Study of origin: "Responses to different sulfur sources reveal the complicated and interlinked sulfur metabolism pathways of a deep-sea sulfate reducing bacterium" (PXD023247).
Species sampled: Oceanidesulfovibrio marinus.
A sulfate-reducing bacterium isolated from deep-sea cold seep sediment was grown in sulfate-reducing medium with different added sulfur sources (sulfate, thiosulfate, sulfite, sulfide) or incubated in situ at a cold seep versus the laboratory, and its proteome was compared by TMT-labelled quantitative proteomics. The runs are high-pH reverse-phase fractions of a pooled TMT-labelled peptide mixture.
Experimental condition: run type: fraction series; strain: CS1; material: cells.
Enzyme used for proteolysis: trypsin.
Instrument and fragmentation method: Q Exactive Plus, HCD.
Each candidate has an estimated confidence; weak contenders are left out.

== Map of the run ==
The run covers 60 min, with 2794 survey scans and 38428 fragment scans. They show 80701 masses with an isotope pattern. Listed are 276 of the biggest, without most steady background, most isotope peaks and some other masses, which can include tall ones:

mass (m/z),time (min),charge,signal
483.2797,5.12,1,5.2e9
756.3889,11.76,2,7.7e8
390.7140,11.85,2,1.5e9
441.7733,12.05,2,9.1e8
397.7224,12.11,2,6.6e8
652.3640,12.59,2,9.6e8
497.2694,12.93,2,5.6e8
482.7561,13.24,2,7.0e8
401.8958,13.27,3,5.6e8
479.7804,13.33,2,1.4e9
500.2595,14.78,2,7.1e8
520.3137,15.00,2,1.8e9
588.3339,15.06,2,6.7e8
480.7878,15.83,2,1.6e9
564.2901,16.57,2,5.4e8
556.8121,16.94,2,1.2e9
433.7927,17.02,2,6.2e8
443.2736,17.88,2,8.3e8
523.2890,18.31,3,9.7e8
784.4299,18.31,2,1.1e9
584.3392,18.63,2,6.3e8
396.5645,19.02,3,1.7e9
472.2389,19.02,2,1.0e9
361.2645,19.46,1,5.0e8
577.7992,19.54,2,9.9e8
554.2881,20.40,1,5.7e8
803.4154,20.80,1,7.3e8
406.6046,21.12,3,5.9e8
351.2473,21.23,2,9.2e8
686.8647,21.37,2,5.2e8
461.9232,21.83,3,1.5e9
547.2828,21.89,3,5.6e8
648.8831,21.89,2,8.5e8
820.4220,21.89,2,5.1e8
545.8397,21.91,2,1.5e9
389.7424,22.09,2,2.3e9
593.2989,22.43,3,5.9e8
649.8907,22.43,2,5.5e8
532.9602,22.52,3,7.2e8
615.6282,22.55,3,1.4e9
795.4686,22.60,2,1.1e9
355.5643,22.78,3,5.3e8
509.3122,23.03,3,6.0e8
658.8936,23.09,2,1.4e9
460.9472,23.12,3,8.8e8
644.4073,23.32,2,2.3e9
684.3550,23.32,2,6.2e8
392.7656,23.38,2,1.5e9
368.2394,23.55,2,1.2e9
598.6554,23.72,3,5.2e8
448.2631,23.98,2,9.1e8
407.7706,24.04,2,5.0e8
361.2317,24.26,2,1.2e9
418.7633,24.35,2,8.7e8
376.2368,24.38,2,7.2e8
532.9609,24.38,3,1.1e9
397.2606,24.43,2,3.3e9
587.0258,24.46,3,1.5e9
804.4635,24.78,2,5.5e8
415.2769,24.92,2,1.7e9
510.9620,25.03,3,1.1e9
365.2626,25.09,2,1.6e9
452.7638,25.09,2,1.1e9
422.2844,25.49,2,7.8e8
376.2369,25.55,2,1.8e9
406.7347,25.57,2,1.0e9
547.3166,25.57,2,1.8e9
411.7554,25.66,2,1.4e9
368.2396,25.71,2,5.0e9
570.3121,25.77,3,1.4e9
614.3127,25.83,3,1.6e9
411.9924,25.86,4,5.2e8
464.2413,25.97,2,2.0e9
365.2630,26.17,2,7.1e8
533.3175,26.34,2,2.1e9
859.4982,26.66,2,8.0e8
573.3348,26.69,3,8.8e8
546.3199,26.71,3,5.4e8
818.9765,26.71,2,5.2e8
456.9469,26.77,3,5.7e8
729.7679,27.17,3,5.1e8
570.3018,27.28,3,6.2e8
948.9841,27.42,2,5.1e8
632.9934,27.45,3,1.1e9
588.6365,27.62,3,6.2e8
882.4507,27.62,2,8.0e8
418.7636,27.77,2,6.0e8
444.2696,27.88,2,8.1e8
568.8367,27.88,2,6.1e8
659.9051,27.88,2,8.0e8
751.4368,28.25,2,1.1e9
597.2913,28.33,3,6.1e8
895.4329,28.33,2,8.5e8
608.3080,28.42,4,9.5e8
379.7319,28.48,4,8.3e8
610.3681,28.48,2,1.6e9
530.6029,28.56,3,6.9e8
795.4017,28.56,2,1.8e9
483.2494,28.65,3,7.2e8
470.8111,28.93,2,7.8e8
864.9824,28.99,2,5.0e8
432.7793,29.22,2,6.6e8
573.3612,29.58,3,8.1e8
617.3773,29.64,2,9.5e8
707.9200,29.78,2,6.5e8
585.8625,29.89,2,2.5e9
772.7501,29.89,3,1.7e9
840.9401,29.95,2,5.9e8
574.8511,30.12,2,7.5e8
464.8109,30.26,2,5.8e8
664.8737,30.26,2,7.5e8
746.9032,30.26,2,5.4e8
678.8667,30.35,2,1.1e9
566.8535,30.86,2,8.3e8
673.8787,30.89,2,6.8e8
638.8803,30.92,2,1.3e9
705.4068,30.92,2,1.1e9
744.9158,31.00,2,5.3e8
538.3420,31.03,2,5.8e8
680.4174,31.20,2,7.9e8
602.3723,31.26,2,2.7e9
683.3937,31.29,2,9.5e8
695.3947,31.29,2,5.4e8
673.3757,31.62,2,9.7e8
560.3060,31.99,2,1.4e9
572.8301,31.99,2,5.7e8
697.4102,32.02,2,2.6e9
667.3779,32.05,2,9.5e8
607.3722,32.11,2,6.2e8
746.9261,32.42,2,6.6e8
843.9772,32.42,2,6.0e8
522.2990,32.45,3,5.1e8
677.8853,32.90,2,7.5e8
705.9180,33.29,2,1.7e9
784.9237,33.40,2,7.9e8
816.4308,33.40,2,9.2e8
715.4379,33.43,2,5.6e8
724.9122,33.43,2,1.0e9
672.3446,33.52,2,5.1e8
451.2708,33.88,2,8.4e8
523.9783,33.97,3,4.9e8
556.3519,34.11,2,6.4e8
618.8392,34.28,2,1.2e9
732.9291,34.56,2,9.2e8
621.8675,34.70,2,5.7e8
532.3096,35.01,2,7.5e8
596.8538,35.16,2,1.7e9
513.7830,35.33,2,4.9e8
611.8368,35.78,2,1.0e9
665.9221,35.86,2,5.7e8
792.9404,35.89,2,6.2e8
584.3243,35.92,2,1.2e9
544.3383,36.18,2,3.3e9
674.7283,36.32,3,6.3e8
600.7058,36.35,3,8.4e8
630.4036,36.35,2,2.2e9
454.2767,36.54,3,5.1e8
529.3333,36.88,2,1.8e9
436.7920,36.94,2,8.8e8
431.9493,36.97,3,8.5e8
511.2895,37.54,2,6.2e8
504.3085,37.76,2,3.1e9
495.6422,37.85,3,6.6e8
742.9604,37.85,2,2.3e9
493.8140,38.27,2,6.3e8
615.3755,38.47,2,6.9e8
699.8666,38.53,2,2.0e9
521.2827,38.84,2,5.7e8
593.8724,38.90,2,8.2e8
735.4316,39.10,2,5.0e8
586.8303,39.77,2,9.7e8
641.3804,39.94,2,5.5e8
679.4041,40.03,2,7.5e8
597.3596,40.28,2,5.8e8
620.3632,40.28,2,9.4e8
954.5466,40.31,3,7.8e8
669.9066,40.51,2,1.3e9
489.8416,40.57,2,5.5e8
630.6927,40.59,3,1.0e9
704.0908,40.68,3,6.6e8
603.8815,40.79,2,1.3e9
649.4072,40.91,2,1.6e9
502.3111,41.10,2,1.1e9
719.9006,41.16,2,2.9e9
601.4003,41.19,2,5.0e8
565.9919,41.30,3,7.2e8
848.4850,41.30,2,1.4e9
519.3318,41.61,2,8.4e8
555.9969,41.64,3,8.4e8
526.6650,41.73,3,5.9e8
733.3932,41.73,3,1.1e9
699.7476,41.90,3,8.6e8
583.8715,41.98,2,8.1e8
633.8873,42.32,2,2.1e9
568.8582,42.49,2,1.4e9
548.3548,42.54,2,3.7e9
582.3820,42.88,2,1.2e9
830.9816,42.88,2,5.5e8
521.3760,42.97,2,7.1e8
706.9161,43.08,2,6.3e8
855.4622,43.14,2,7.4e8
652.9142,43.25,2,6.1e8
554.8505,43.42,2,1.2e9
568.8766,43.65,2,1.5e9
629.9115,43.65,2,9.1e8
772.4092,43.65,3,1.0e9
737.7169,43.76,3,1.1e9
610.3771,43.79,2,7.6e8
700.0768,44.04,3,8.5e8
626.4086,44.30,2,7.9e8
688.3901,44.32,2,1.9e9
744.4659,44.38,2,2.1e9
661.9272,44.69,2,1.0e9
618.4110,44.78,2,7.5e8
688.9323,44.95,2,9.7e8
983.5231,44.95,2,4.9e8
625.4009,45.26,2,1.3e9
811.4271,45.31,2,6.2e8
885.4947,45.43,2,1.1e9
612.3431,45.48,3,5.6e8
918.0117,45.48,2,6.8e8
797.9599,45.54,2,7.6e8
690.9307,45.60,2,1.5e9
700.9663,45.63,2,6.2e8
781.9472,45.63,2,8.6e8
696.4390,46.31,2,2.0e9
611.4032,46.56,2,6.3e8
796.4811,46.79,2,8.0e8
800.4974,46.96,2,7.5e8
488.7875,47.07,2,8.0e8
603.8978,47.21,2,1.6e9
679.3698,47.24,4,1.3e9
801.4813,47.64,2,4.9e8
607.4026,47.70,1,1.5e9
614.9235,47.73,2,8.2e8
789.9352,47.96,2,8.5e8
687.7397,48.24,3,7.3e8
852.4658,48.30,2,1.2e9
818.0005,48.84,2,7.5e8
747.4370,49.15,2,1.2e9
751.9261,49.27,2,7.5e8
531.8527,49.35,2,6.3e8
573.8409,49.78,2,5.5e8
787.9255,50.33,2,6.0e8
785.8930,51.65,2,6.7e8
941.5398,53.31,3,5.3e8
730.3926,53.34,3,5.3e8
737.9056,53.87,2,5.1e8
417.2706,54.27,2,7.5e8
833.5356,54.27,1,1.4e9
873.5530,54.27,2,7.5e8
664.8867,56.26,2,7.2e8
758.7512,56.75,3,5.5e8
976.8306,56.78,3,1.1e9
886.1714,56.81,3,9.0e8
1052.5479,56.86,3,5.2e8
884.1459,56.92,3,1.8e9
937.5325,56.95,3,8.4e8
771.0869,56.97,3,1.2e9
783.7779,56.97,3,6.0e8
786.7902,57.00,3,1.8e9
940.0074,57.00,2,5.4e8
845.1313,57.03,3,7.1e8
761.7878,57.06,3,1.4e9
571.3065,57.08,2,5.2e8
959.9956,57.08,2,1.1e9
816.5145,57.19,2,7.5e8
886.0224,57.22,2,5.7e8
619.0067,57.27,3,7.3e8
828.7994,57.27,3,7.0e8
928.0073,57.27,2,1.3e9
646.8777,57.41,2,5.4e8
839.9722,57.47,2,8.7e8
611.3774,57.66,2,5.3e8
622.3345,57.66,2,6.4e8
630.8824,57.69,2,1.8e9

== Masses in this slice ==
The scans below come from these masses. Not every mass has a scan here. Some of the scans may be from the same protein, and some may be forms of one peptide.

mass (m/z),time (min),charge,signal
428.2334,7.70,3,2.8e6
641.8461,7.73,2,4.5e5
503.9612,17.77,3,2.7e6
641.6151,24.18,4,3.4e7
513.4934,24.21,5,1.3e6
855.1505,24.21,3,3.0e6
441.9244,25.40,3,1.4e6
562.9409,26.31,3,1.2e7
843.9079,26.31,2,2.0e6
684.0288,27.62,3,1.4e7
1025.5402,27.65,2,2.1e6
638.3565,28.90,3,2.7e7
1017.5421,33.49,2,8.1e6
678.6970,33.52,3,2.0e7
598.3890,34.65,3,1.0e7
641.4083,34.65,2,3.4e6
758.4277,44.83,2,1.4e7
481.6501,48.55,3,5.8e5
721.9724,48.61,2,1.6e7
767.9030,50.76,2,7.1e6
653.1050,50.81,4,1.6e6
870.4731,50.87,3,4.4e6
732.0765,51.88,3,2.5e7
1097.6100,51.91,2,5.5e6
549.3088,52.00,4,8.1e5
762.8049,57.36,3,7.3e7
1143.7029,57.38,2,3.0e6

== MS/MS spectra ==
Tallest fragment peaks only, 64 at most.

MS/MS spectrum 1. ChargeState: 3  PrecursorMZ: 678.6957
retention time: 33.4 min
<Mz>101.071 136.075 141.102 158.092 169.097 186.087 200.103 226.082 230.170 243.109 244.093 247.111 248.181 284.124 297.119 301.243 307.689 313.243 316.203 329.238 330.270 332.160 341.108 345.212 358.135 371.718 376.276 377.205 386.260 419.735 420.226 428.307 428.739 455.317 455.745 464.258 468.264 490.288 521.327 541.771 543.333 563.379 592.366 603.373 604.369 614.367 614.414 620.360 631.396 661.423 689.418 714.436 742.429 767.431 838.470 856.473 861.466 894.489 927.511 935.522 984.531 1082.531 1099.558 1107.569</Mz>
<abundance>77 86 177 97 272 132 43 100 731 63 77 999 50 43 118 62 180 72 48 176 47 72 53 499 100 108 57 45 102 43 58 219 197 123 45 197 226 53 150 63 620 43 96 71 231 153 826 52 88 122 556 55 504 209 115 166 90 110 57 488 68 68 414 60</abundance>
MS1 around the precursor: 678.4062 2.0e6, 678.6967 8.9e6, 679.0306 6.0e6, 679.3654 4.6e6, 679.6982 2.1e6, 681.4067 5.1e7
Best candidate: [TMT6plex]-VVDAQNAGDPAYK[TMT6plex]PM
Certainty: confident
Protein: Malate synthase G (glcB, A0ABX6NK01)
Peak assignments:
Q immonium	101.071
Y immonium	136.075
int. PA-CO	141.102
int. NA-CO	158.092
int. PA	169.097
int. NA	186.087
int. AQ	200.103
intact tag	230.170
int. QN	243.109
int. AGD	244.093
y2	247.111
int. DPA	284.124
a1	301.243
b1	329.238
int. PAY	332.160
int. NAGD	358.135
y5++	419.735
b2	428.307
int. K[TMT6plex]P	455.317
y6++	468.264
int. YK[TMT6plex]	521.327
b3	543.333
int. AYK[TMT6plex]	592.366
y3	604.369
b4	614.367
int. PAYK[TMT6plex]	689.418
a5	714.436
b5	742.429
y4	767.431
y5	838.470
b6	856.473
b13++	894.489
b7	927.511
y6	935.522
b8	984.531
b9-NH3	1082.531
b9	1099.558
y8	1107.569

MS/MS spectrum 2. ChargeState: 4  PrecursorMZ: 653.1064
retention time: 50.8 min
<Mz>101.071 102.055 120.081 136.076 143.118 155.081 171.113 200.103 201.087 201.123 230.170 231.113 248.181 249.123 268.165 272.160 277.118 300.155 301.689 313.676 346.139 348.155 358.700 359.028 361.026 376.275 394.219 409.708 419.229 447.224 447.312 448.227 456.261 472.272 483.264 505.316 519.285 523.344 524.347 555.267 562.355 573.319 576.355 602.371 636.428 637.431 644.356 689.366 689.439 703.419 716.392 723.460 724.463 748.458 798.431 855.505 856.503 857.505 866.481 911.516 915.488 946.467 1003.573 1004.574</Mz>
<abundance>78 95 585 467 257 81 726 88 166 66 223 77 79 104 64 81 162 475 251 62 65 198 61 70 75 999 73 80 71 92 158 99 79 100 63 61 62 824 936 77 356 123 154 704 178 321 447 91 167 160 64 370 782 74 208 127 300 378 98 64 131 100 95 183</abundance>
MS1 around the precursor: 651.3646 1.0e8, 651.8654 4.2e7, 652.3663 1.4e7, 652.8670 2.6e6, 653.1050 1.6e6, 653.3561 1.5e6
Best candidate: [TMT6plex]-QGASAPGLSGFASLAAQYTPEK[TMT6plex]
Certainty: probable
Protein: Molybdopterin oxidoreductase (E8L03_08255, A0ABX6NFB7)
Peak assignments:
Q immonium	101.071
E immonium	102.055
F immonium	120.081
Y immonium	136.076
intact tag	230.170
int. PGL	268.165
int. ASL	272.160
y3++	301.689
y1	376.275
int. FASL	419.229
y2	505.316
b4	573.319
y3	602.371
b5	644.356
y4	703.419
b7	798.431
y5	866.481
b8	911.516

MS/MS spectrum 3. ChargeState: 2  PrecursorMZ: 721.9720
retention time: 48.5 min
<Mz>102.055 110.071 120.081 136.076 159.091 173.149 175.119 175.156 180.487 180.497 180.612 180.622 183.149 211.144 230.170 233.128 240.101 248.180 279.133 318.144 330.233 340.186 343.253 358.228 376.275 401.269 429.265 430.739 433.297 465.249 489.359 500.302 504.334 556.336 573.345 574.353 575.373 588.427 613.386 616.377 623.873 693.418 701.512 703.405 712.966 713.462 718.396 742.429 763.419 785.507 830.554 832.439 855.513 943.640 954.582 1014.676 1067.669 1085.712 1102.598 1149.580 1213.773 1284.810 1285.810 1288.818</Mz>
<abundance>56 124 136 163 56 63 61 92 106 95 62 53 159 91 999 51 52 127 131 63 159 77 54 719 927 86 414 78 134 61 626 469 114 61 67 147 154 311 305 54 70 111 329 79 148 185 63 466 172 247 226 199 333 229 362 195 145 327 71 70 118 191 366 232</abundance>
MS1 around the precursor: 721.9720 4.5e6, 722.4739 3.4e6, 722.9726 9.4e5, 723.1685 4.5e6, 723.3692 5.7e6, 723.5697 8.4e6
Best candidate: [TMT6plex]-QAALELVLK[TMT6plex]
Certainty: confident
Protein: Malate synthase G (glcB, A0ABX6NK01)
Peak assignments:
E immonium	102.055
intact tag	230.170
a1	330.233
b1	358.228
y1	376.275
a2	401.269
b2	429.265
y2	489.359
b3	500.302
y3	588.427
b4	613.386
y4	701.512
parent-H2O++	712.966
parent-NH3++	713.462
b5	742.429
y5	830.554
b6	855.513
y6	943.640
b7	954.582
y7	1014.676
b8	1067.669
y8	1085.712

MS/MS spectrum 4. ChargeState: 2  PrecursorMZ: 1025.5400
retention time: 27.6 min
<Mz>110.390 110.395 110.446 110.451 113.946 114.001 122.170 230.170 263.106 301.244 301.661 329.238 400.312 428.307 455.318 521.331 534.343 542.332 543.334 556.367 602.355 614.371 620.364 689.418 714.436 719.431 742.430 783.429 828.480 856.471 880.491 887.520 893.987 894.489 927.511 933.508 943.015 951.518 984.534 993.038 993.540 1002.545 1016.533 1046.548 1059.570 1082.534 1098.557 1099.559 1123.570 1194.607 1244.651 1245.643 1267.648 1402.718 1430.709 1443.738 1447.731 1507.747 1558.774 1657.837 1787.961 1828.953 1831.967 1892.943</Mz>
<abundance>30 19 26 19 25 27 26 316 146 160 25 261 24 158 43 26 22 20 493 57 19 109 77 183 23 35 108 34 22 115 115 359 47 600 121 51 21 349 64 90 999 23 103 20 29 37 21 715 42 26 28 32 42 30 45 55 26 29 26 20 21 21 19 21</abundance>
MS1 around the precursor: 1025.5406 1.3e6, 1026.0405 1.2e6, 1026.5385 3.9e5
Against scan 1, this peptide measures about 16.00 Da heavier. Recurring here: scan 1's b3, b4, b5, b6, b7, b8, b9 and b13++. Moved by the same mass: scan 1's y2 to 263.106, y3 to 620.364, y4 to 783.429, y6 to 951.518, y8 to 1123.570.
Best candidate: [TMT6plex]-VVDAQNAGDPAYK[TMT6plex]PM[Oxidation]
Certainty: confident
Protein: Malate synthase G (glcB, A0ABX6NK01)
Peak assignments:
intact tag	230.170
y2	263.106
a1	301.244
b1	329.238
a2	400.312
b2	428.307
int. K[TMT6plex]P	455.318
int. YK[TMT6plex]	521.331
b3	543.334
y3-CH4SO	556.367
y3-H2O	602.355
b4	614.371
y3	620.364
int. PAYK[TMT6plex]	689.418
a5	714.436
y4-CH4SO	719.431
b5	742.430
y4	783.429
a6	828.480
b6	856.471
y6-CH4SO	887.520
b13++	894.489
b7	927.511
b14++	943.015
y6	951.518
b8	984.534
parent-CH4SO++	993.540
y7-CH4SO	1002.545
parent-H2O++	1016.533
y8-CH4SO	1059.570
b9-NH3	1082.534
b9	1099.559
y8	1123.570
y9	1194.607
y10-CH4SO	1244.651
y10-CH4SO isotope	1245.643
b11	1267.648
a12	1402.718
b12	1430.709
y12-CH4SO	1443.738
y12	1507.747
y13-CH4SO	1558.774
y14-CH4SO	1657.837
b13	1787.961

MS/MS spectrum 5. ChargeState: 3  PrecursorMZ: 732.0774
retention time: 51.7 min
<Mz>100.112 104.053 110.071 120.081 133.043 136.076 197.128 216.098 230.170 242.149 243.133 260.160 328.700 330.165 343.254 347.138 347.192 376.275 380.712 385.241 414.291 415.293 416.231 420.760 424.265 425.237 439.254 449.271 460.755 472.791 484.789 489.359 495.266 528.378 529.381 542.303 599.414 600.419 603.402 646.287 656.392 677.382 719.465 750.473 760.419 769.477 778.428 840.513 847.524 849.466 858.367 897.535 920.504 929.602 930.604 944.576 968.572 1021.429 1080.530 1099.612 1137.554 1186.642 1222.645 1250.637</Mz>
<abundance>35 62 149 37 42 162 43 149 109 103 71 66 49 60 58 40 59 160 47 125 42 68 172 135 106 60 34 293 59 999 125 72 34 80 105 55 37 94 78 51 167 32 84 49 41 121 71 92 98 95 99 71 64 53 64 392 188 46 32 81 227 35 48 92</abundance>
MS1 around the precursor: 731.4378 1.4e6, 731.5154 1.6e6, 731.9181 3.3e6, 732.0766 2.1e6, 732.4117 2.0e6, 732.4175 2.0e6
Best candidate: [TMT6plex]-LNYGTAAC[Carbamidomethyl]GIPPFNLK[TMT6plex]
Certainty: confident
Protein: Molybdopterin oxidoreductase (E8L03_08255, A0ABX6NFB7)
Peak assignments:
F immonium	120.081
C(cam) immonium	133.043
Y immonium	136.076
intact tag	230.170
b1	343.254
y1	376.275
y5++	424.265
y6++	472.791
y2	489.359
y3	603.402
b4	677.382
y4	750.473
b5-H2O	760.419
b5	778.428
y5	847.524
b6	849.466
b7	920.504
y6	944.576
b8	1080.530
b9	1137.554
a10	1222.645
b10	1250.637

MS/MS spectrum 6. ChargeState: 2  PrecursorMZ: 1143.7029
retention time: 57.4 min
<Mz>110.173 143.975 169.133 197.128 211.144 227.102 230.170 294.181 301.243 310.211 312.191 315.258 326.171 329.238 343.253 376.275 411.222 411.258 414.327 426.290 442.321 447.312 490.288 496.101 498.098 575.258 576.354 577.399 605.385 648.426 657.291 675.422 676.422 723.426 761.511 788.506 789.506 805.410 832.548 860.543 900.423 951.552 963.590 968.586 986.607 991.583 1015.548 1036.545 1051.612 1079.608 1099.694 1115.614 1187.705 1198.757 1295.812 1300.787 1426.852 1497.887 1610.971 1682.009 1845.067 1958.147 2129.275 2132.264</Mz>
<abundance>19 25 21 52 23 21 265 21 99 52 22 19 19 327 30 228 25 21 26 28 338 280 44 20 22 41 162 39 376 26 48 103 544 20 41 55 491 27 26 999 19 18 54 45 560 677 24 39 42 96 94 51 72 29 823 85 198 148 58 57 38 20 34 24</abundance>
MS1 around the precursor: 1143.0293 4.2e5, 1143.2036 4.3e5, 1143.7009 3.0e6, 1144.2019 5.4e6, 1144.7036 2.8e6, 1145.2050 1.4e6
Best candidate: [TMT6plex]-VLYALAMPVIPTLVEAK[TMT6plex]
Certainty: confident
Protein: Molybdopterin oxidoreductase (E8L03_08255, A0ABX6NFB7)
Peak assignments:
int. PV-CO	169.133
int. PV	197.128
int. IP	211.144
intact tag	230.170
int. IPT-H2O	294.181
a1	301.243
int. PVI	310.211
int. IPT	312.191
b1	329.238
y1	376.275
int. VIPT	411.258
a2	414.327
b2	442.321
y2	447.312
y3	576.354
b3	605.385
a4	648.426
y4	675.422
b4	676.422
a5	761.511
y5	788.506
b5	789.506
a6	832.548
b6	860.543
a7	963.590
y7	986.607
b7	991.583
y8	1099.694
b9	1187.705
y9	1198.757
y10	1295.812
b10	1300.787
y11	1426.852
y12	1497.887
y13	1610.971
y14	1682.009
y15	1845.067
y16	1958.147

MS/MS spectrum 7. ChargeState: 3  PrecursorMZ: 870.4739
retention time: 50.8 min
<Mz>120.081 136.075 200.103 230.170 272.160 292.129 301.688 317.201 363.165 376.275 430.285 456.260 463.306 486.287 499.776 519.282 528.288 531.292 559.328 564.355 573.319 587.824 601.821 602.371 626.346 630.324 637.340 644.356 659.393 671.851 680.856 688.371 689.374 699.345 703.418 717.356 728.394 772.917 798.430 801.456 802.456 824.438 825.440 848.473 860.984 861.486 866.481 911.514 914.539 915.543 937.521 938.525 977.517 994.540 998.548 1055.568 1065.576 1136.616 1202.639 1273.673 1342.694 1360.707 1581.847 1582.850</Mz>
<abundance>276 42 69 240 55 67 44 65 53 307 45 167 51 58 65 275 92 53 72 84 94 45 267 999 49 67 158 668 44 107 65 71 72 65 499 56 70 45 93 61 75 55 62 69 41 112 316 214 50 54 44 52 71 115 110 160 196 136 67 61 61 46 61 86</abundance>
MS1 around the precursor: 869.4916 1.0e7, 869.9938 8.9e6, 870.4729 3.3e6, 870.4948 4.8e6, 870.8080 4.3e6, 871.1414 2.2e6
The same neutral mass as scan 2, in a different charge state and at about the same time. Shared peaks include scan 2's b5, b7, b8, y1, y3, y3++, y4 and y5.
Best candidate: [TMT6plex]-QGASAPGLSGFASLAAQYTPEK[TMT6plex]
Certainty: confident
Protein: Molybdopterin oxidoreductase (E8L03_08255, A0ABX6NFB7)
Peak assignments:
F immonium	120.081
Y immonium	136.075
int. AQ	200.103
intact tag	230.170
int. ASL	272.160
int. QY	292.129
y3++	301.688
int. AQY	363.165
y1	376.275
b3	486.287
b4	573.319
y3	602.371
b5-H2O	626.346
b5	644.356
y4	703.418
b7	798.430
y5-H2O	848.473
y5	866.481
b8	911.514
y6-NH3	977.517
y6	994.540
b9	998.548
b10	1055.568
y7	1065.576
y8	1136.616
b11	1202.639
b12	1273.673
b13-H2O	1342.694
b13	1360.707

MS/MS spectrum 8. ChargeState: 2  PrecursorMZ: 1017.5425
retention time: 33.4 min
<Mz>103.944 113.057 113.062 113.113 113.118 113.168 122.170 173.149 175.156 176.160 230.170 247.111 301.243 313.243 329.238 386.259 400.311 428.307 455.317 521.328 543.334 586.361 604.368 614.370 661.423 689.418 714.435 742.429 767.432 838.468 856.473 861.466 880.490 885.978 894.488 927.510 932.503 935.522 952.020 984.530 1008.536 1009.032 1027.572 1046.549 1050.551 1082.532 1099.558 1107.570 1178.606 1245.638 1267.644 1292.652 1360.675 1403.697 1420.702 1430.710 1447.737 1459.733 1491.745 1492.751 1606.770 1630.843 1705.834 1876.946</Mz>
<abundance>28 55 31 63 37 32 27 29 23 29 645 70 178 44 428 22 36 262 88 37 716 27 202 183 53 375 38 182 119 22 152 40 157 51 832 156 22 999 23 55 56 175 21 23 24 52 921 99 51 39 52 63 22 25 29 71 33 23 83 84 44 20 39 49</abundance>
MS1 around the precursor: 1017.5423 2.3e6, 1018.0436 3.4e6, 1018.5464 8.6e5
The same neutral mass as scan 1, at another charge and at about the same time. The peaks in common include that scan's b9, b13++, y2, y3, y4, y5, y6 and y8.
Best candidate: [TMT6plex]-VVDAQNAGDPAYK[TMT6plex]PM
Certainty: confident
Protein: Malate synthase G (glcB, A0ABX6NK01)
Peak assignments:
intact tag	230.170
y2	247.111
a1	301.243
b1	329.238
a2	400.311
b2	428.307
int. K[TMT6plex]P	455.317
int. YK[TMT6plex]	521.328
b3	543.334
y3-H2O	586.361
y3	604.368
b4	614.370
int. PAYK[TMT6plex]	689.418
a5	714.435
b5	742.429
y4	767.432
y5	838.468
b6	856.473
b13-NH3++	885.978
b13++	894.488
b7	927.510
y6	935.522
b8	984.530
parent-H2O++	1008.536
parent-NH3++	1009.032
y7	1050.551
b9-NH3	1082.532
b9	1099.558
y8	1107.570
y9	1178.606
b11	1267.644
y10	1292.652
y11	1420.702
b12	1430.710
y12	1491.745
y12 isotope	1492.751
y13	1606.770
y14	1705.834

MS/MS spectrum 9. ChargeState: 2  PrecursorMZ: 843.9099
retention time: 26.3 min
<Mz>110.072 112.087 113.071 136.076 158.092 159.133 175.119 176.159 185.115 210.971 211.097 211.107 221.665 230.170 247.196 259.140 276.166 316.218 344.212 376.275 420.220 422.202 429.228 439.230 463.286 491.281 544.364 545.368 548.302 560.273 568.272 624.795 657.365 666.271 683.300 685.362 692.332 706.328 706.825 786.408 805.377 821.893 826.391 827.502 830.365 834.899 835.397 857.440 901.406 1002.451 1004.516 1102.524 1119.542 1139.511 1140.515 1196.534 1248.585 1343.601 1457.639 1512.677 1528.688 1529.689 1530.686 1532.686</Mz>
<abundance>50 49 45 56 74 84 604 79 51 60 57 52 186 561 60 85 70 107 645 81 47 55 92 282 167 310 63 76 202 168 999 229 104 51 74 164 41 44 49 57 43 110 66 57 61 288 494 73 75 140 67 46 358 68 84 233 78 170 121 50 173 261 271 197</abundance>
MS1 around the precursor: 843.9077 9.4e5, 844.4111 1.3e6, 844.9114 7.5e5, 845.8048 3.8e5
Best candidate: [TMT6plex]-NFGHTAFDEYTR
Certainty: confident
Protein: Molybdopterin oxidoreductase (E8L03_08255, A0ABX6NFB7)
Peak assignments:
H immonium	110.072
R-NH3 immonium	112.087
Y immonium	136.076
y1-NH3	158.092
y1	175.119
intact tag	230.170
y2-NH3	259.140
y2	276.166
a1	316.218
b1	344.212
b6-H2O++	420.220
y3-NH3	422.202
b6++	429.228
y3	439.230
a2	463.286
b2	491.281
b3	548.302
b8++	560.273
y4	568.272
b9++	624.795
a4	657.365
y5-NH3	666.271
y5	683.300
b4	685.362
b10++	706.328
b10++ isotope	706.825
b5	786.408
y6	830.365
parent-H2O++	834.899
parent-NH3++	835.397
b6	857.440
y7	901.406
y8	1002.451
b7	1004.516
b8-NH3	1102.524
b8	1119.542
y9	1139.511
y9 isotope	1140.515
y10	1196.534
b9	1248.585
y11	1343.601

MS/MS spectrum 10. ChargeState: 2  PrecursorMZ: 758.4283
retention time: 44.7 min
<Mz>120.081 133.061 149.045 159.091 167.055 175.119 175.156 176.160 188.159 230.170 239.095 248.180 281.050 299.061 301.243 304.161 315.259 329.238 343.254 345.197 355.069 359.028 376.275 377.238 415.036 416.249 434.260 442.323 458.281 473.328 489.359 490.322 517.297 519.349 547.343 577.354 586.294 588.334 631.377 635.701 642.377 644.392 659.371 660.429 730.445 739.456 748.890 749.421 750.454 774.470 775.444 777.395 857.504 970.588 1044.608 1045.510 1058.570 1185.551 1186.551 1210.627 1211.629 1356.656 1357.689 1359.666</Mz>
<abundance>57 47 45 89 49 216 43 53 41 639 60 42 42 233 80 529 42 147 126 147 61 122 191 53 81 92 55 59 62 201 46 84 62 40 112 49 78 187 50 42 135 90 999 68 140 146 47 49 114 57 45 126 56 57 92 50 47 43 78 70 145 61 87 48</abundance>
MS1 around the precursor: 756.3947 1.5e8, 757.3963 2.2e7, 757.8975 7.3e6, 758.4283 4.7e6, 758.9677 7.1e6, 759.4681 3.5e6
Best candidate: [TMT6plex]-DLGFDSYLK[TMT6plex]
Certainty: probable
Protein: Molybdopterin oxidoreductase (E8L03_08255, A0ABX6NFB7)
Peak assignments:
F immonium	120.081
intact tag	230.170
b1	345.197
y1	376.275
b2	458.281
y2	489.359
y4	739.456
parent-H2O++	749.421
b5	777.395
y7	1058.570
Probably co-isolated: [TMT6plex]-FGIINVGNPK[TMT6plex] (2+), giving b2 434.260, y2 473.328, b3 547.343, y4 644.392, b4 660.429, b5 774.470, y6 857.504, y7 970.588, b8 1044.608

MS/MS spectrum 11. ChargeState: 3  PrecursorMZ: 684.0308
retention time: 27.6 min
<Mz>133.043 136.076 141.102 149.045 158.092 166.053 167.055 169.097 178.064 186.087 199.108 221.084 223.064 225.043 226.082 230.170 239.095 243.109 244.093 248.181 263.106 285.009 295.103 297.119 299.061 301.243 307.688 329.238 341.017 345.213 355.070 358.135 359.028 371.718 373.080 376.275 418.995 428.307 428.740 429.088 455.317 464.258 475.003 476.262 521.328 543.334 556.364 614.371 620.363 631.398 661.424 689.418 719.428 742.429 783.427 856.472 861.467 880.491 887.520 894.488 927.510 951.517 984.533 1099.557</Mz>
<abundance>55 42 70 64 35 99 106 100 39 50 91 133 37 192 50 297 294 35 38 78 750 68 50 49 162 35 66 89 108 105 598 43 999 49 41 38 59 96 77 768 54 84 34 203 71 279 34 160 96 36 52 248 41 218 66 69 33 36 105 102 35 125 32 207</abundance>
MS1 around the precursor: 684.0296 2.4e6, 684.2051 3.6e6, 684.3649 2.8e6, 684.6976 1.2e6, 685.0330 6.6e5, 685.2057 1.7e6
Same neutral mass as scan 4, at another charge and at about the same time. Shared peaks include scan 4's b7, b8, b9, b13++, y2, y3, y4 and y6.
Best candidate: [TMT6plex]-VVDAQNAGDPAYK[TMT6plex]PM[Oxidation]
Certainty: confident
Protein: Malate synthase G (glcB, A0ABX6NK01)
Peak assignments:
Y immonium	136.076
y1	166.053
y2-CH4SO	199.108
intact tag	230.170
int. NAG	243.109
int. AGD	244.093
y2	263.106
a1	301.243
b1	329.238
int. NAGD	358.135
b2	428.307
y6++	476.262
b3	543.334
y3-CH4SO	556.364
b4	614.371
y3	620.363
int. PAYK[TMT6plex]	689.418
y4-CH4SO	719.428
b5	742.429
y4	783.427
b6	856.472
y6-CH4SO	887.520
b13++	894.488
b7	927.510
y6	951.517
b8	984.533
b9	1099.557

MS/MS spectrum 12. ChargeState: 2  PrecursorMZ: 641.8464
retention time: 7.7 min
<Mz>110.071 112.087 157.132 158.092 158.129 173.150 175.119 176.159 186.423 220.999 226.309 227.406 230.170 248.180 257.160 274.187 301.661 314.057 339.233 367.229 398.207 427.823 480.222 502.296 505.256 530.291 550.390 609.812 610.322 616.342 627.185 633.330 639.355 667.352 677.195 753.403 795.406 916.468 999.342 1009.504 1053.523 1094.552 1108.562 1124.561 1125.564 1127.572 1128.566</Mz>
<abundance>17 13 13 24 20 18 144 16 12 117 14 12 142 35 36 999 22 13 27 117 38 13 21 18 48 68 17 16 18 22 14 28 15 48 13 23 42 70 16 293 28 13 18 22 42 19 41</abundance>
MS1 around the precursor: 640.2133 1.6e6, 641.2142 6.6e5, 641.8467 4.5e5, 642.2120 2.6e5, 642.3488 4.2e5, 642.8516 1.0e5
Best candidate: [TMT6plex]-HYHQVDVR
Certainty: confident
Protein: Malate synthase G (glcB, A0ABX6NK01)
Peak assignments:
H immonium	110.071
R-NH3 immonium	112.087
y1-NH3	158.092
y1	175.119
intact tag	230.170
y2-NH3	257.160
y2	274.187
a1	339.233
b1	367.229
b4++	398.207
int. HQVD	480.222
a2	502.296
b6++	505.256
b2	530.291
y5	616.342
parent-NH3++	633.330
a3	639.355
b3	667.352
y6	753.403
b4	795.406
y7	916.468
b6	1009.504
b7	1108.562

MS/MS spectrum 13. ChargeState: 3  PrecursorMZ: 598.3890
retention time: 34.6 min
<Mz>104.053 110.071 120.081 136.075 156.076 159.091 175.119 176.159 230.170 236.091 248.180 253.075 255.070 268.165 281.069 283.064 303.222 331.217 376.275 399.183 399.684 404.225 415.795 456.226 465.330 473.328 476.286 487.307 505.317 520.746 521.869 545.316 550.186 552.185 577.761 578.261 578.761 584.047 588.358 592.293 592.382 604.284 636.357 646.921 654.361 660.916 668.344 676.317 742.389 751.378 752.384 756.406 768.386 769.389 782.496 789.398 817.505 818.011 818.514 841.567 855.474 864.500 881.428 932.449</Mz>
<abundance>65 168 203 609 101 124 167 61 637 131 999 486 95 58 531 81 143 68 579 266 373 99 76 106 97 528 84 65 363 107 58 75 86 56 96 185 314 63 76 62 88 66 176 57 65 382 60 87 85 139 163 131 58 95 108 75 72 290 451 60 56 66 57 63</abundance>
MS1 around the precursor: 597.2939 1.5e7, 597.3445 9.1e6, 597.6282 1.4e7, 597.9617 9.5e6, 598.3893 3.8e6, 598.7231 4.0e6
Best candidate: [TMT6plex]-TGSIYIVK[TMT6plex]PK[TMT6plex]
Certainty: confident
Protein: Malate synthase G (glcB, A0ABX6NK01)
Peak assignments:
Y immonium	136.075
intact tag	230.170
a1	303.222
b1	331.217
y1	376.275
y3++	415.795
y4++	465.330
y2	473.328
y5++	521.869
b4	588.358
parent-H2O+++	592.382
b8++	660.916
b6	864.500

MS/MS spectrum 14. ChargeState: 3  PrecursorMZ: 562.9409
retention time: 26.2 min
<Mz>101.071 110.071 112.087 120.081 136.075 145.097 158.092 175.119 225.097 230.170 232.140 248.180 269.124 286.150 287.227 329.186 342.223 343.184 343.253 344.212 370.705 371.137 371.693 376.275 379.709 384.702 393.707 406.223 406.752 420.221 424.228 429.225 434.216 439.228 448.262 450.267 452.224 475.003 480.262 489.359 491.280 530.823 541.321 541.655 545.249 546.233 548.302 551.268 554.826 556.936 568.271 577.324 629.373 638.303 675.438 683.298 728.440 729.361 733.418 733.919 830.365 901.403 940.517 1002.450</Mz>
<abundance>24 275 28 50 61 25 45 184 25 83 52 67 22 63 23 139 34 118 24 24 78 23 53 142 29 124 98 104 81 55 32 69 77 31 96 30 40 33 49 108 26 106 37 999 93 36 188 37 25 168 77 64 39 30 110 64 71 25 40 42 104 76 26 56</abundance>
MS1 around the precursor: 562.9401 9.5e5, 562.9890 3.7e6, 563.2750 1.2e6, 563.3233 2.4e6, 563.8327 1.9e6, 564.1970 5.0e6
Same neutral mass as scan 9, in a different charge state and at about the same time. Recurring here: scan 9's b6++, y1, y3, y4, y5, y6, y7 and y8.
Best candidate: [TMT6plex]-NFGHTAFDEYTR
Certainty: confident
Protein: Molybdopterin oxidoreductase (E8L03_08255, A0ABX6NFB7)
Peak assignments:
H immonium	110.071
R-NH3 immonium	112.087
F immonium	120.081
Y immonium	136.075
y1-NH3	158.092
y1	175.119
intact tag	230.170
b4++	343.184
b1	344.212
b5-H2O++	384.702
b5++	393.707
b6-H2O++	420.221
b6++	429.225
y3	439.228
b2	491.280
b3	548.302
b8-H2O++	551.268
parent-H2O+++	556.936
y4	568.271
y5	683.298
y6	830.365
y7	901.403
y8	1002.450

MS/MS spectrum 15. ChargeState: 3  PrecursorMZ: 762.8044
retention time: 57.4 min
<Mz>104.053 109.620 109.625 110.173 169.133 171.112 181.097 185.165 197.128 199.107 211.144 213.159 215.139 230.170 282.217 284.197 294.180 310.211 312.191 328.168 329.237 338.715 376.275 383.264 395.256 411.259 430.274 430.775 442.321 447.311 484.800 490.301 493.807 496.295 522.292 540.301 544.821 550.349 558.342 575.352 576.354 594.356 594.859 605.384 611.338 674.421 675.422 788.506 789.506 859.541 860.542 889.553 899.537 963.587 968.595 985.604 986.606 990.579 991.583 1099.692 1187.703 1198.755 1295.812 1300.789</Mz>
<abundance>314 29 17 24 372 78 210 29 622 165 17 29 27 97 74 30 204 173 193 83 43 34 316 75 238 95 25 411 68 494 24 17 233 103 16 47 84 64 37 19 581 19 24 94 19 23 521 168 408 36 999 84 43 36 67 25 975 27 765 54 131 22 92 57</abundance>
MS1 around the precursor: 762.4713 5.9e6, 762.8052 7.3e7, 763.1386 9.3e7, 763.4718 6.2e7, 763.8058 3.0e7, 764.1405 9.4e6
Same neutral mass as scan 6, at another charge and at about the same time. The peaks in common include scan 6's y2, y3, y4, y5, y7, y8, y9 and y10.
Best candidate: [TMT6plex]-VLYALAMPVIPTLVEAK[TMT6plex]
Certainty: confident
Protein: Molybdopterin oxidoreductase (E8L03_08255, A0ABX6NFB7)
Peak assignments:
M immonium	104.053
int. PV-CO	169.133
int. PT-CO	171.112
int. PT-H2O	181.097
int. VI-CO	185.165
int. PV	197.128
int. PT	199.107
int. IP	211.144
int. VI	213.159
int. TL	215.139
intact tag	230.170
int. IPT-H2O	294.180
int. PVI	310.211
int. IPT	312.191
int. MPV	328.168
b1	329.237
y1	376.275
int. VIPT	411.259
b2	442.321
y2	447.311
y7-H2O++	484.800
y7++	493.807
int. PTLVE	540.301
y8++	550.349
y3-H2O	558.342
y3	576.354
b3	605.384
int. PTLVEA	611.338
y4	675.422
y5	788.506
b5	789.506
b6	860.542
y6	889.553
a7	963.587
y7-H2O	968.595
y7	986.606
b7	991.583
y8	1099.692
b9	1187.703
y9	1198.755
y10	1295.812
b10	1300.789

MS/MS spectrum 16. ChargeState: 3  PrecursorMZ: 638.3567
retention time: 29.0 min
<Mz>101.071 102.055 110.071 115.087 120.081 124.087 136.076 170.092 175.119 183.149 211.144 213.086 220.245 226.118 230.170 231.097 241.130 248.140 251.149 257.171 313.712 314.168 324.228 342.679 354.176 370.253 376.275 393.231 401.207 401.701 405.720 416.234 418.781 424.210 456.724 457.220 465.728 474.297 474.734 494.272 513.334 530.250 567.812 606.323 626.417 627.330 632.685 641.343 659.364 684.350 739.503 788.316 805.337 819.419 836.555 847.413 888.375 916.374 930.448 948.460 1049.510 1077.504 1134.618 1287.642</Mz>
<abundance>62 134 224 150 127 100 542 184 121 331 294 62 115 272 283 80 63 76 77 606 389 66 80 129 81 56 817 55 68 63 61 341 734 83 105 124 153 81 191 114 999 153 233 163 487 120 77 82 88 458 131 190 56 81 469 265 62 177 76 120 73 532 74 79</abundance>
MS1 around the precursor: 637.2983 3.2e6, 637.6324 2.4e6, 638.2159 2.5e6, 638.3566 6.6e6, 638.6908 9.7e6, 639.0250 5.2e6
Best candidate: [TMT6plex]-GEPNGYTEPILHK[TMT6plex]
Certainty: confident
Protein: Malate synthase G (glcB, A0ABX6NK01)
Peak assignments:
E immonium	102.055
H immonium	110.071
Y immonium	136.076
int. PI-CO	183.149
int. PI	211.144
int. TE-H2O	213.086
intact tag	230.170
int. TE	231.097
int. LH	251.149
y2++	257.171
y3++	313.712
int. PIL	324.228
y4++	370.253
y1	376.275
b2	416.234
y5++	418.781
y6-H2O++	474.297
y2	513.334
y3	626.417
b4	627.330
parent-NH3+++	632.685
b5	684.350
y4	739.503
a6	819.419
y5	836.555
b6	847.413
b7-H2O	930.448
b7	948.460
a8	1049.510
b8	1077.504
b10	1287.642

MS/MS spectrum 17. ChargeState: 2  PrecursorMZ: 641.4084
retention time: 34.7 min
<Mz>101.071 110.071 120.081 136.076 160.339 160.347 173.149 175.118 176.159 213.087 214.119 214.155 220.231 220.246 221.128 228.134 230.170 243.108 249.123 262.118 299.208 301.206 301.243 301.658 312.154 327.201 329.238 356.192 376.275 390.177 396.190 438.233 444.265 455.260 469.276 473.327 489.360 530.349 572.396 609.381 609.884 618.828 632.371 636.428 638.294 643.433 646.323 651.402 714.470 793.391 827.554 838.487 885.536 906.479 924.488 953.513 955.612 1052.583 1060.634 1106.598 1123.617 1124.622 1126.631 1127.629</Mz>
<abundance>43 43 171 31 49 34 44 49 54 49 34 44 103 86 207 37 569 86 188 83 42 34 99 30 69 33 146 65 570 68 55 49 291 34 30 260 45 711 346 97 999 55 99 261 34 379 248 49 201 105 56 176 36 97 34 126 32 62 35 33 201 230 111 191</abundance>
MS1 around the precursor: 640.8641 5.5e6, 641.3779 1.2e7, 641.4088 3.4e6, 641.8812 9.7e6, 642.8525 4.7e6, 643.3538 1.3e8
Best candidate: VGGLQIAAPVK[TMT6plex]
Certainty: confident
Protein: Malate synthase G (glcB, A0ABX6NK01)
Peak assignments:
Q immonium	101.071
b3	214.119
intact tag	230.170
a4	299.208
b4	327.201
y1	376.275
b5-NH3	438.233
b5	455.260
y3	572.396
y4	643.433
y5	714.470
y6	827.554
y7	955.612

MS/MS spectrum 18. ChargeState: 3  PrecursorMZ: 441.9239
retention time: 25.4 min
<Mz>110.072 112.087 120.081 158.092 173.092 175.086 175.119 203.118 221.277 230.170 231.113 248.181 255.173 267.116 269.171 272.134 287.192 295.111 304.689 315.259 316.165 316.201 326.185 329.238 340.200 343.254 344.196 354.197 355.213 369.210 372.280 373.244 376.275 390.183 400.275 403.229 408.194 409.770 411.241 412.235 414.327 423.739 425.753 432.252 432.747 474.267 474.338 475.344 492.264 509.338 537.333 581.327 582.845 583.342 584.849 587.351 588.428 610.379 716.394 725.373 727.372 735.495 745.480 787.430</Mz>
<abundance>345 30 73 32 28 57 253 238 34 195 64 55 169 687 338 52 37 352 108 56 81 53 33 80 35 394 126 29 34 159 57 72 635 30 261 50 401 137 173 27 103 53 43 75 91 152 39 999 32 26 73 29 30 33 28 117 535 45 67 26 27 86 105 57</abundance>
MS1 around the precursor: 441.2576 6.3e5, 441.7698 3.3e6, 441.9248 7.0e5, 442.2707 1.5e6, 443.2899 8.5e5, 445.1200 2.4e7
Best candidate: [TMT6plex]-GLHAELAIDR
Certainty: confident
Protein: Malate synthase G (glcB, A0ABX6NK01)
Peak assignments:
H immonium	110.072
R-NH3 immonium	112.087
y1-NH3	158.092
y1	175.119
intact tag	230.170
b3++	269.171
y2-H2O	272.134
b1	287.192
b4++	304.689
b5++	369.210
a2	372.280
b2	400.275
y3	403.229
b6++	425.753
y4	474.267
a3	509.338
b3	537.333
y5	587.351
y6	716.394
y7	787.430

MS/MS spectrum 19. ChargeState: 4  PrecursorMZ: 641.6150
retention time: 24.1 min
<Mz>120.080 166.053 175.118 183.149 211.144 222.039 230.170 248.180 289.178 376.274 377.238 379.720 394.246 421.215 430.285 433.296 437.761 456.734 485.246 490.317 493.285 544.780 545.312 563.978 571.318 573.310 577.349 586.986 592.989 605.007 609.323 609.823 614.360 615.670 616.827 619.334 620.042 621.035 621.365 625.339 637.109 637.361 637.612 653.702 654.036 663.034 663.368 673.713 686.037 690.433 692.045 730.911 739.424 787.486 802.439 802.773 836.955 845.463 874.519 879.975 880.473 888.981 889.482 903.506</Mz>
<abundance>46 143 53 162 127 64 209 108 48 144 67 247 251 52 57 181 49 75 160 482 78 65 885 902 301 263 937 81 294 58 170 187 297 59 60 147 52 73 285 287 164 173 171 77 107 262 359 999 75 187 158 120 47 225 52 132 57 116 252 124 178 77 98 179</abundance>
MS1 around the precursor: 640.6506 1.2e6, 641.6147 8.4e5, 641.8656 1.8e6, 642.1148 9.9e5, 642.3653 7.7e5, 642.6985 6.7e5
Best candidate: [TMT6plex]-TVN[Deamidated]GRPVRPVGNPDSPLSGGK[TMT6plex]
Certainty: confident
Protein: Molybdopterin oxidoreductase (E8L03_08255, A0ABX6NFB7)
Peak assignments:
int. PL-CO	183.149
int. PL	211.144
intact tag	230.170
y4++	289.178
y1	376.274
b5++	379.720
y6++	394.246
b2	430.285
y2	433.296
y7++	437.761
y3	490.317
b12+++	493.285
b3	545.312
b14+++	563.978
y4	577.349
b15+++	592.989
b16+++	625.339
parent-H2O++++	637.109
parent-NH3++++	637.361
parent-NH3++++ isotope	637.612
b17+++	663.034
b17+++ isotope	663.368
y18+++	673.713
y5	690.433
b18+++	692.045
b12-NH3++	730.911
b12++	739.424
y6	787.486
b14-NH3++	836.955
b14++	845.463
y7	874.519
b15-H2O++	879.975
b15-NH3++	880.473
b15++	888.981
b15++ isotope	889.482
y16++	903.506

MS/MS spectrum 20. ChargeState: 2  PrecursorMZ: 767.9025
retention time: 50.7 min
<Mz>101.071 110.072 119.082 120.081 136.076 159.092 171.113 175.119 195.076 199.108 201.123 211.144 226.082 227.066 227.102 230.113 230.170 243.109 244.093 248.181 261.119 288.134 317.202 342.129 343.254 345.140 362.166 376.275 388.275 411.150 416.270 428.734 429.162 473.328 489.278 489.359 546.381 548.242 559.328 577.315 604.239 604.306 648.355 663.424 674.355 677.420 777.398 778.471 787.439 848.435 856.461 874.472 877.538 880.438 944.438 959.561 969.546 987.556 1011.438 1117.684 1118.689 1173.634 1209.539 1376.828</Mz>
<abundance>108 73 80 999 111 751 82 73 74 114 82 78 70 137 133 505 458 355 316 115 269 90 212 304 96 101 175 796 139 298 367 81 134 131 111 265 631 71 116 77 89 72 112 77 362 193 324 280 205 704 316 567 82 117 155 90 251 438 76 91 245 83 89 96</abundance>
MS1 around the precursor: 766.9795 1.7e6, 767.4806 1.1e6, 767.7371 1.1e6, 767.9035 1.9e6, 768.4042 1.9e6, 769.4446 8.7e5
Best candidate: [TMT6plex]-LTDDISIWTQN
Certainty: confident
Protein: Molybdopterin oxidoreductase (E8L03_08255, A0ABX6NFB7)
Peak assignments:
Q immonium	101.071
W immonium	159.092
intact tag	230.170
y2-H2O	243.109
y2-NH3	244.093
y2	261.119
b1	343.254
y3-NH3	345.140
y3	362.166
y4	548.242
b3	559.328
b4	674.355
b5	787.439
b6-H2O	856.461
b6	874.472
a7	959.561
b7-H2O	969.546
b7	987.556
b8	1173.634

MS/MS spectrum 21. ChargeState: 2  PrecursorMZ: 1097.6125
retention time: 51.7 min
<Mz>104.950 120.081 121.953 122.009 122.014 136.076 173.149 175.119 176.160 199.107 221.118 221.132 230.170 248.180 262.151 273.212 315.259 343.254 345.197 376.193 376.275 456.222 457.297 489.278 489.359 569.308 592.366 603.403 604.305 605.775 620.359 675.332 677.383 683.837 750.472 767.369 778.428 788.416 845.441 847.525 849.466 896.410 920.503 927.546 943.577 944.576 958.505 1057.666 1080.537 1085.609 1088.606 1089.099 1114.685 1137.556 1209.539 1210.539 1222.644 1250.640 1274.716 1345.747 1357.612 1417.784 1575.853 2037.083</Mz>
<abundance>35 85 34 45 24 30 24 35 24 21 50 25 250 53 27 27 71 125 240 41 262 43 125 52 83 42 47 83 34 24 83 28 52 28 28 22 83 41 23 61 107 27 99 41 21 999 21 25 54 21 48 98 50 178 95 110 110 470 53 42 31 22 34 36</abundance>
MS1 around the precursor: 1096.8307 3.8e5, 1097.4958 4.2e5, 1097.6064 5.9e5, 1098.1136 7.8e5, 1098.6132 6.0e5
Same neutral mass as scan 5, at another charge and at about the same time. Shared peaks include scan 5's b9, b10, y1, y2, y3, y4, y5 and y6.
Best candidate: [TMT6plex]-LNYGTAAC[Carbamidomethyl]GIPPFNLK[TMT6plex]
Certainty: confident
Protein: Molybdopterin oxidoreductase (E8L03_08255, A0ABX6NFB7)
Peak assignments:
F immonium	120.081
Y immonium	136.076
intact tag	230.170
a1	315.259
b1	343.254
y1	376.275
int. PPFN	456.222
b2	457.297
y2	489.359
int. PPFNL	569.308
a3	592.366
y3	603.403
b3	620.359
b4	677.383
y4	750.472
b5	778.428
y5	847.525
b6	849.466
b7	920.503
y6-NH3	927.546
y6	944.576
y7	1057.666
b8	1080.537
parent-H2O++	1088.606
parent-NH3++	1089.099
y8	1114.685
b9	1137.556
a10	1222.644
b10	1250.640
y9	1274.716
y10	1345.747

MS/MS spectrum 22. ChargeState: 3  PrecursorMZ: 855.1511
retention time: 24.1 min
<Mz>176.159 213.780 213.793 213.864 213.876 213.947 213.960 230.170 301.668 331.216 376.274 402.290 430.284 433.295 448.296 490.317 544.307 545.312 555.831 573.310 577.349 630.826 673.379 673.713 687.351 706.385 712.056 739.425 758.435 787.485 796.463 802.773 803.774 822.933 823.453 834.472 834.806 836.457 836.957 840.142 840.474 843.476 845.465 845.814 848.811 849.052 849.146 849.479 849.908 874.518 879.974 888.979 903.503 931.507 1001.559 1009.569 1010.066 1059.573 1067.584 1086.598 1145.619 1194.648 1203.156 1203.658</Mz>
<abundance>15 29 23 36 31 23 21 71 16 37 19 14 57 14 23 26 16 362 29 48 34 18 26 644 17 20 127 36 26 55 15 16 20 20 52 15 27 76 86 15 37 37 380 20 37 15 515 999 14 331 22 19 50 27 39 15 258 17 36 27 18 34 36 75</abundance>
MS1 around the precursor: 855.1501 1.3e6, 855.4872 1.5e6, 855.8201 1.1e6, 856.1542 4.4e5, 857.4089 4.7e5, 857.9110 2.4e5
Same neutral mass as scan 19, at another charge and at about the same time. Recurring here: scan 19's y1, y2, y3, y4, y6, y7, y16++ and y18+++.
Best candidate: [TMT6plex]-TVN[Deamidated]GRPVRPVGNPDSPLSGGK[TMT6plex]
Certainty: confident
Protein: Molybdopterin oxidoreductase (E8L03_08255, A0ABX6NFB7)
Peak assignments:
intact tag	230.170
b1	331.216
y1	376.274
a2	402.290
b2	430.284
y2	433.295
y3	490.317
b3	545.312
b8++	555.831
y4	577.349
y18+++	673.713
y19+++	712.056
b12++	739.425
b5	758.435
y6	787.485
b14-H2O++	836.457
b14-NH3++	836.957
b14++	845.465
parent-H2O+++	849.146
parent-NH3+++	849.479
y7	874.518
b15-H2O++	879.974
b15++	888.979
y16++	903.503
y18-NH3++	1001.559
y18++	1010.066
y19++	1067.584
y9	1086.598

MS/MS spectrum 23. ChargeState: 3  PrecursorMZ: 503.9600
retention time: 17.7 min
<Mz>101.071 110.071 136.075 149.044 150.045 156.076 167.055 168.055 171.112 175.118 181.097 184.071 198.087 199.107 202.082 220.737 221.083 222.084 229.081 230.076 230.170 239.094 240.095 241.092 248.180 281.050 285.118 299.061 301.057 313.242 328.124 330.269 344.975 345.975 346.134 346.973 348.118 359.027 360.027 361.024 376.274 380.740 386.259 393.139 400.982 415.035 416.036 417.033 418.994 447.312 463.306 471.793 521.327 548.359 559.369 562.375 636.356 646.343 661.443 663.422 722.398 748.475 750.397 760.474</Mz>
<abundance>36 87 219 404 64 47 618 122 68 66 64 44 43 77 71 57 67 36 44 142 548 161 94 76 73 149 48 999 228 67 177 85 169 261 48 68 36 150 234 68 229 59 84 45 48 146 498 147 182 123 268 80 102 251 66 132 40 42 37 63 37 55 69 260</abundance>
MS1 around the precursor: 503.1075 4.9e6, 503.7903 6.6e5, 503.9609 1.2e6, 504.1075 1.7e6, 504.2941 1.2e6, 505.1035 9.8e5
Best candidate: NDYK[TMT6plex]PTVSK[TMT6plex]
Certainty: confident
Protein: Molybdopterin oxidoreductase (E8L03_08255, A0ABX6NFB7)
Peak assignments:
Y immonium	136.075
a2	202.082
b2	230.076
intact tag	230.170
y1	376.274
y5++	380.740
b3	393.139
y2	463.306
y6++	559.369
y3	562.375
y4	663.422
a4	722.398
b4	750.397
y5	760.474

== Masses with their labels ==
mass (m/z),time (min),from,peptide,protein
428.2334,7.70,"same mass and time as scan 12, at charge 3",[TMT6plex]-HYHQVDVR,glcB
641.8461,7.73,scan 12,[TMT6plex]-HYHQVDVR,glcB
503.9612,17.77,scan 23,NDYK[TMT6plex]PTVSK[TMT6plex],Molybdopterin oxidoreductase (A0ABX6NFB7)
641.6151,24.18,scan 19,[TMT6plex]-TVN[Deamidated]GRPVRPVGNPDSPLSGGK[TMT6plex],Molybdopterin oxidoreductase (A0ABX6NFB7)
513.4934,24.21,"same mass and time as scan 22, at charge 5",[TMT6plex]-TVN[Deamidated]GRPVRPVGNPDSPLSGGK[TMT6plex],Molybdopterin oxidoreductase (A0ABX6NFB7)
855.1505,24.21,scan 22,[TMT6plex]-TVN[Deamidated]GRPVRPVGNPDSPLSGGK[TMT6plex],Molybdopterin oxidoreductase (A0ABX6NFB7)
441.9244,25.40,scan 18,[TMT6plex]-GLHAELAIDR,glcB
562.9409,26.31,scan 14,[TMT6plex]-NFGHTAFDEYTR,Molybdopterin oxidoreductase (A0ABX6NFB7)
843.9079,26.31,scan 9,[TMT6plex]-NFGHTAFDEYTR,Molybdopterin oxidoreductase (A0ABX6NFB7)
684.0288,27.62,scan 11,[TMT6plex]-VVDAQNAGDPAYK[TMT6plex]PM[Oxidation],glcB
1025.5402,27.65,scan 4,[TMT6plex]-VVDAQNAGDPAYK[TMT6plex]PM[Oxidation],glcB
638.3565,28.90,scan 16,[TMT6plex]-GEPNGYTEPILHK[TMT6plex],glcB
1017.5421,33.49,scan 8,[TMT6plex]-VVDAQNAGDPAYK[TMT6plex]PM,glcB
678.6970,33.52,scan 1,[TMT6plex]-VVDAQNAGDPAYK[TMT6plex]PM,glcB
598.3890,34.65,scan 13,[TMT6plex]-TGSIYIVK[TMT6plex]PK[TMT6plex],glcB
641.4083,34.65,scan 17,VGGLQIAAPVK[TMT6plex],glcB
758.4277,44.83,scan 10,[TMT6plex]-DLGFDSYLK[TMT6plex],Molybdopterin oxidoreductase (A0ABX6NFB7)
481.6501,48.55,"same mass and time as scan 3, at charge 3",[TMT6plex]-QAALELVLK[TMT6plex],glcB
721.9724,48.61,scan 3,[TMT6plex]-QAALELVLK[TMT6plex],glcB
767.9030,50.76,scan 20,[TMT6plex]-LTDDISIWTQN,Molybdopterin oxidoreductase (A0ABX6NFB7)
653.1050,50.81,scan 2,[TMT6plex]-QGASAPGLSGFASLAAQYTPEK[TMT6plex],Molybdopterin oxidoreductase (A0ABX6NFB7)
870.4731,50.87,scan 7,[TMT6plex]-QGASAPGLSGFASLAAQYTPEK[TMT6plex],Molybdopterin oxidoreductase (A0ABX6NFB7)
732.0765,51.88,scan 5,[TMT6plex]-LNYGTAAC[Carbamidomethyl]GIPPFNLK[TMT6plex],Molybdopterin oxidoreductase (A0ABX6NFB7)
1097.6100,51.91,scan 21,[TMT6plex]-LNYGTAAC[Carbamidomethyl]GIPPFNLK[TMT6plex],Molybdopterin oxidoreductase (A0ABX6NFB7)
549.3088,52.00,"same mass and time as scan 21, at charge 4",[TMT6plex]-LNYGTAAC[Carbamidomethyl]GIPPFNLK[TMT6plex],Molybdopterin oxidoreductase (A0ABX6NFB7)
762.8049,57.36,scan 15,[TMT6plex]-VLYALAMPVIPTLVEAK[TMT6plex],Molybdopterin oxidoreductase (A0ABX6NFB7)
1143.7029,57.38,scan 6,[TMT6plex]-VLYALAMPVIPTLVEAK[TMT6plex],Molybdopterin oxidoreductase (A0ABX6NFB7)

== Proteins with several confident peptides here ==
- Scans 1, 3, 4, 8, 11, 12, 13, 16, 17 and 18: 7 peptides of Malate synthase G (glcB, A0ABX6NK01). These scans cover residues 6-16, 238-247, 389-398, 553-560, 667-681, 692-700 and 703-715 of its 727 residues.
- Scans 2, 5, 6, 7, 9, 10, 14, 15, 19, 20, 21, 22 and 23: 8 peptides of Molybdopterin oxidoreductase (E8L03_08255, A0ABX6NFB7). These scans cover residues 28-38, 50-58, 70-90, 278-299, 460-476, 492-500, 560-575 and 636-647 of its 680 residues.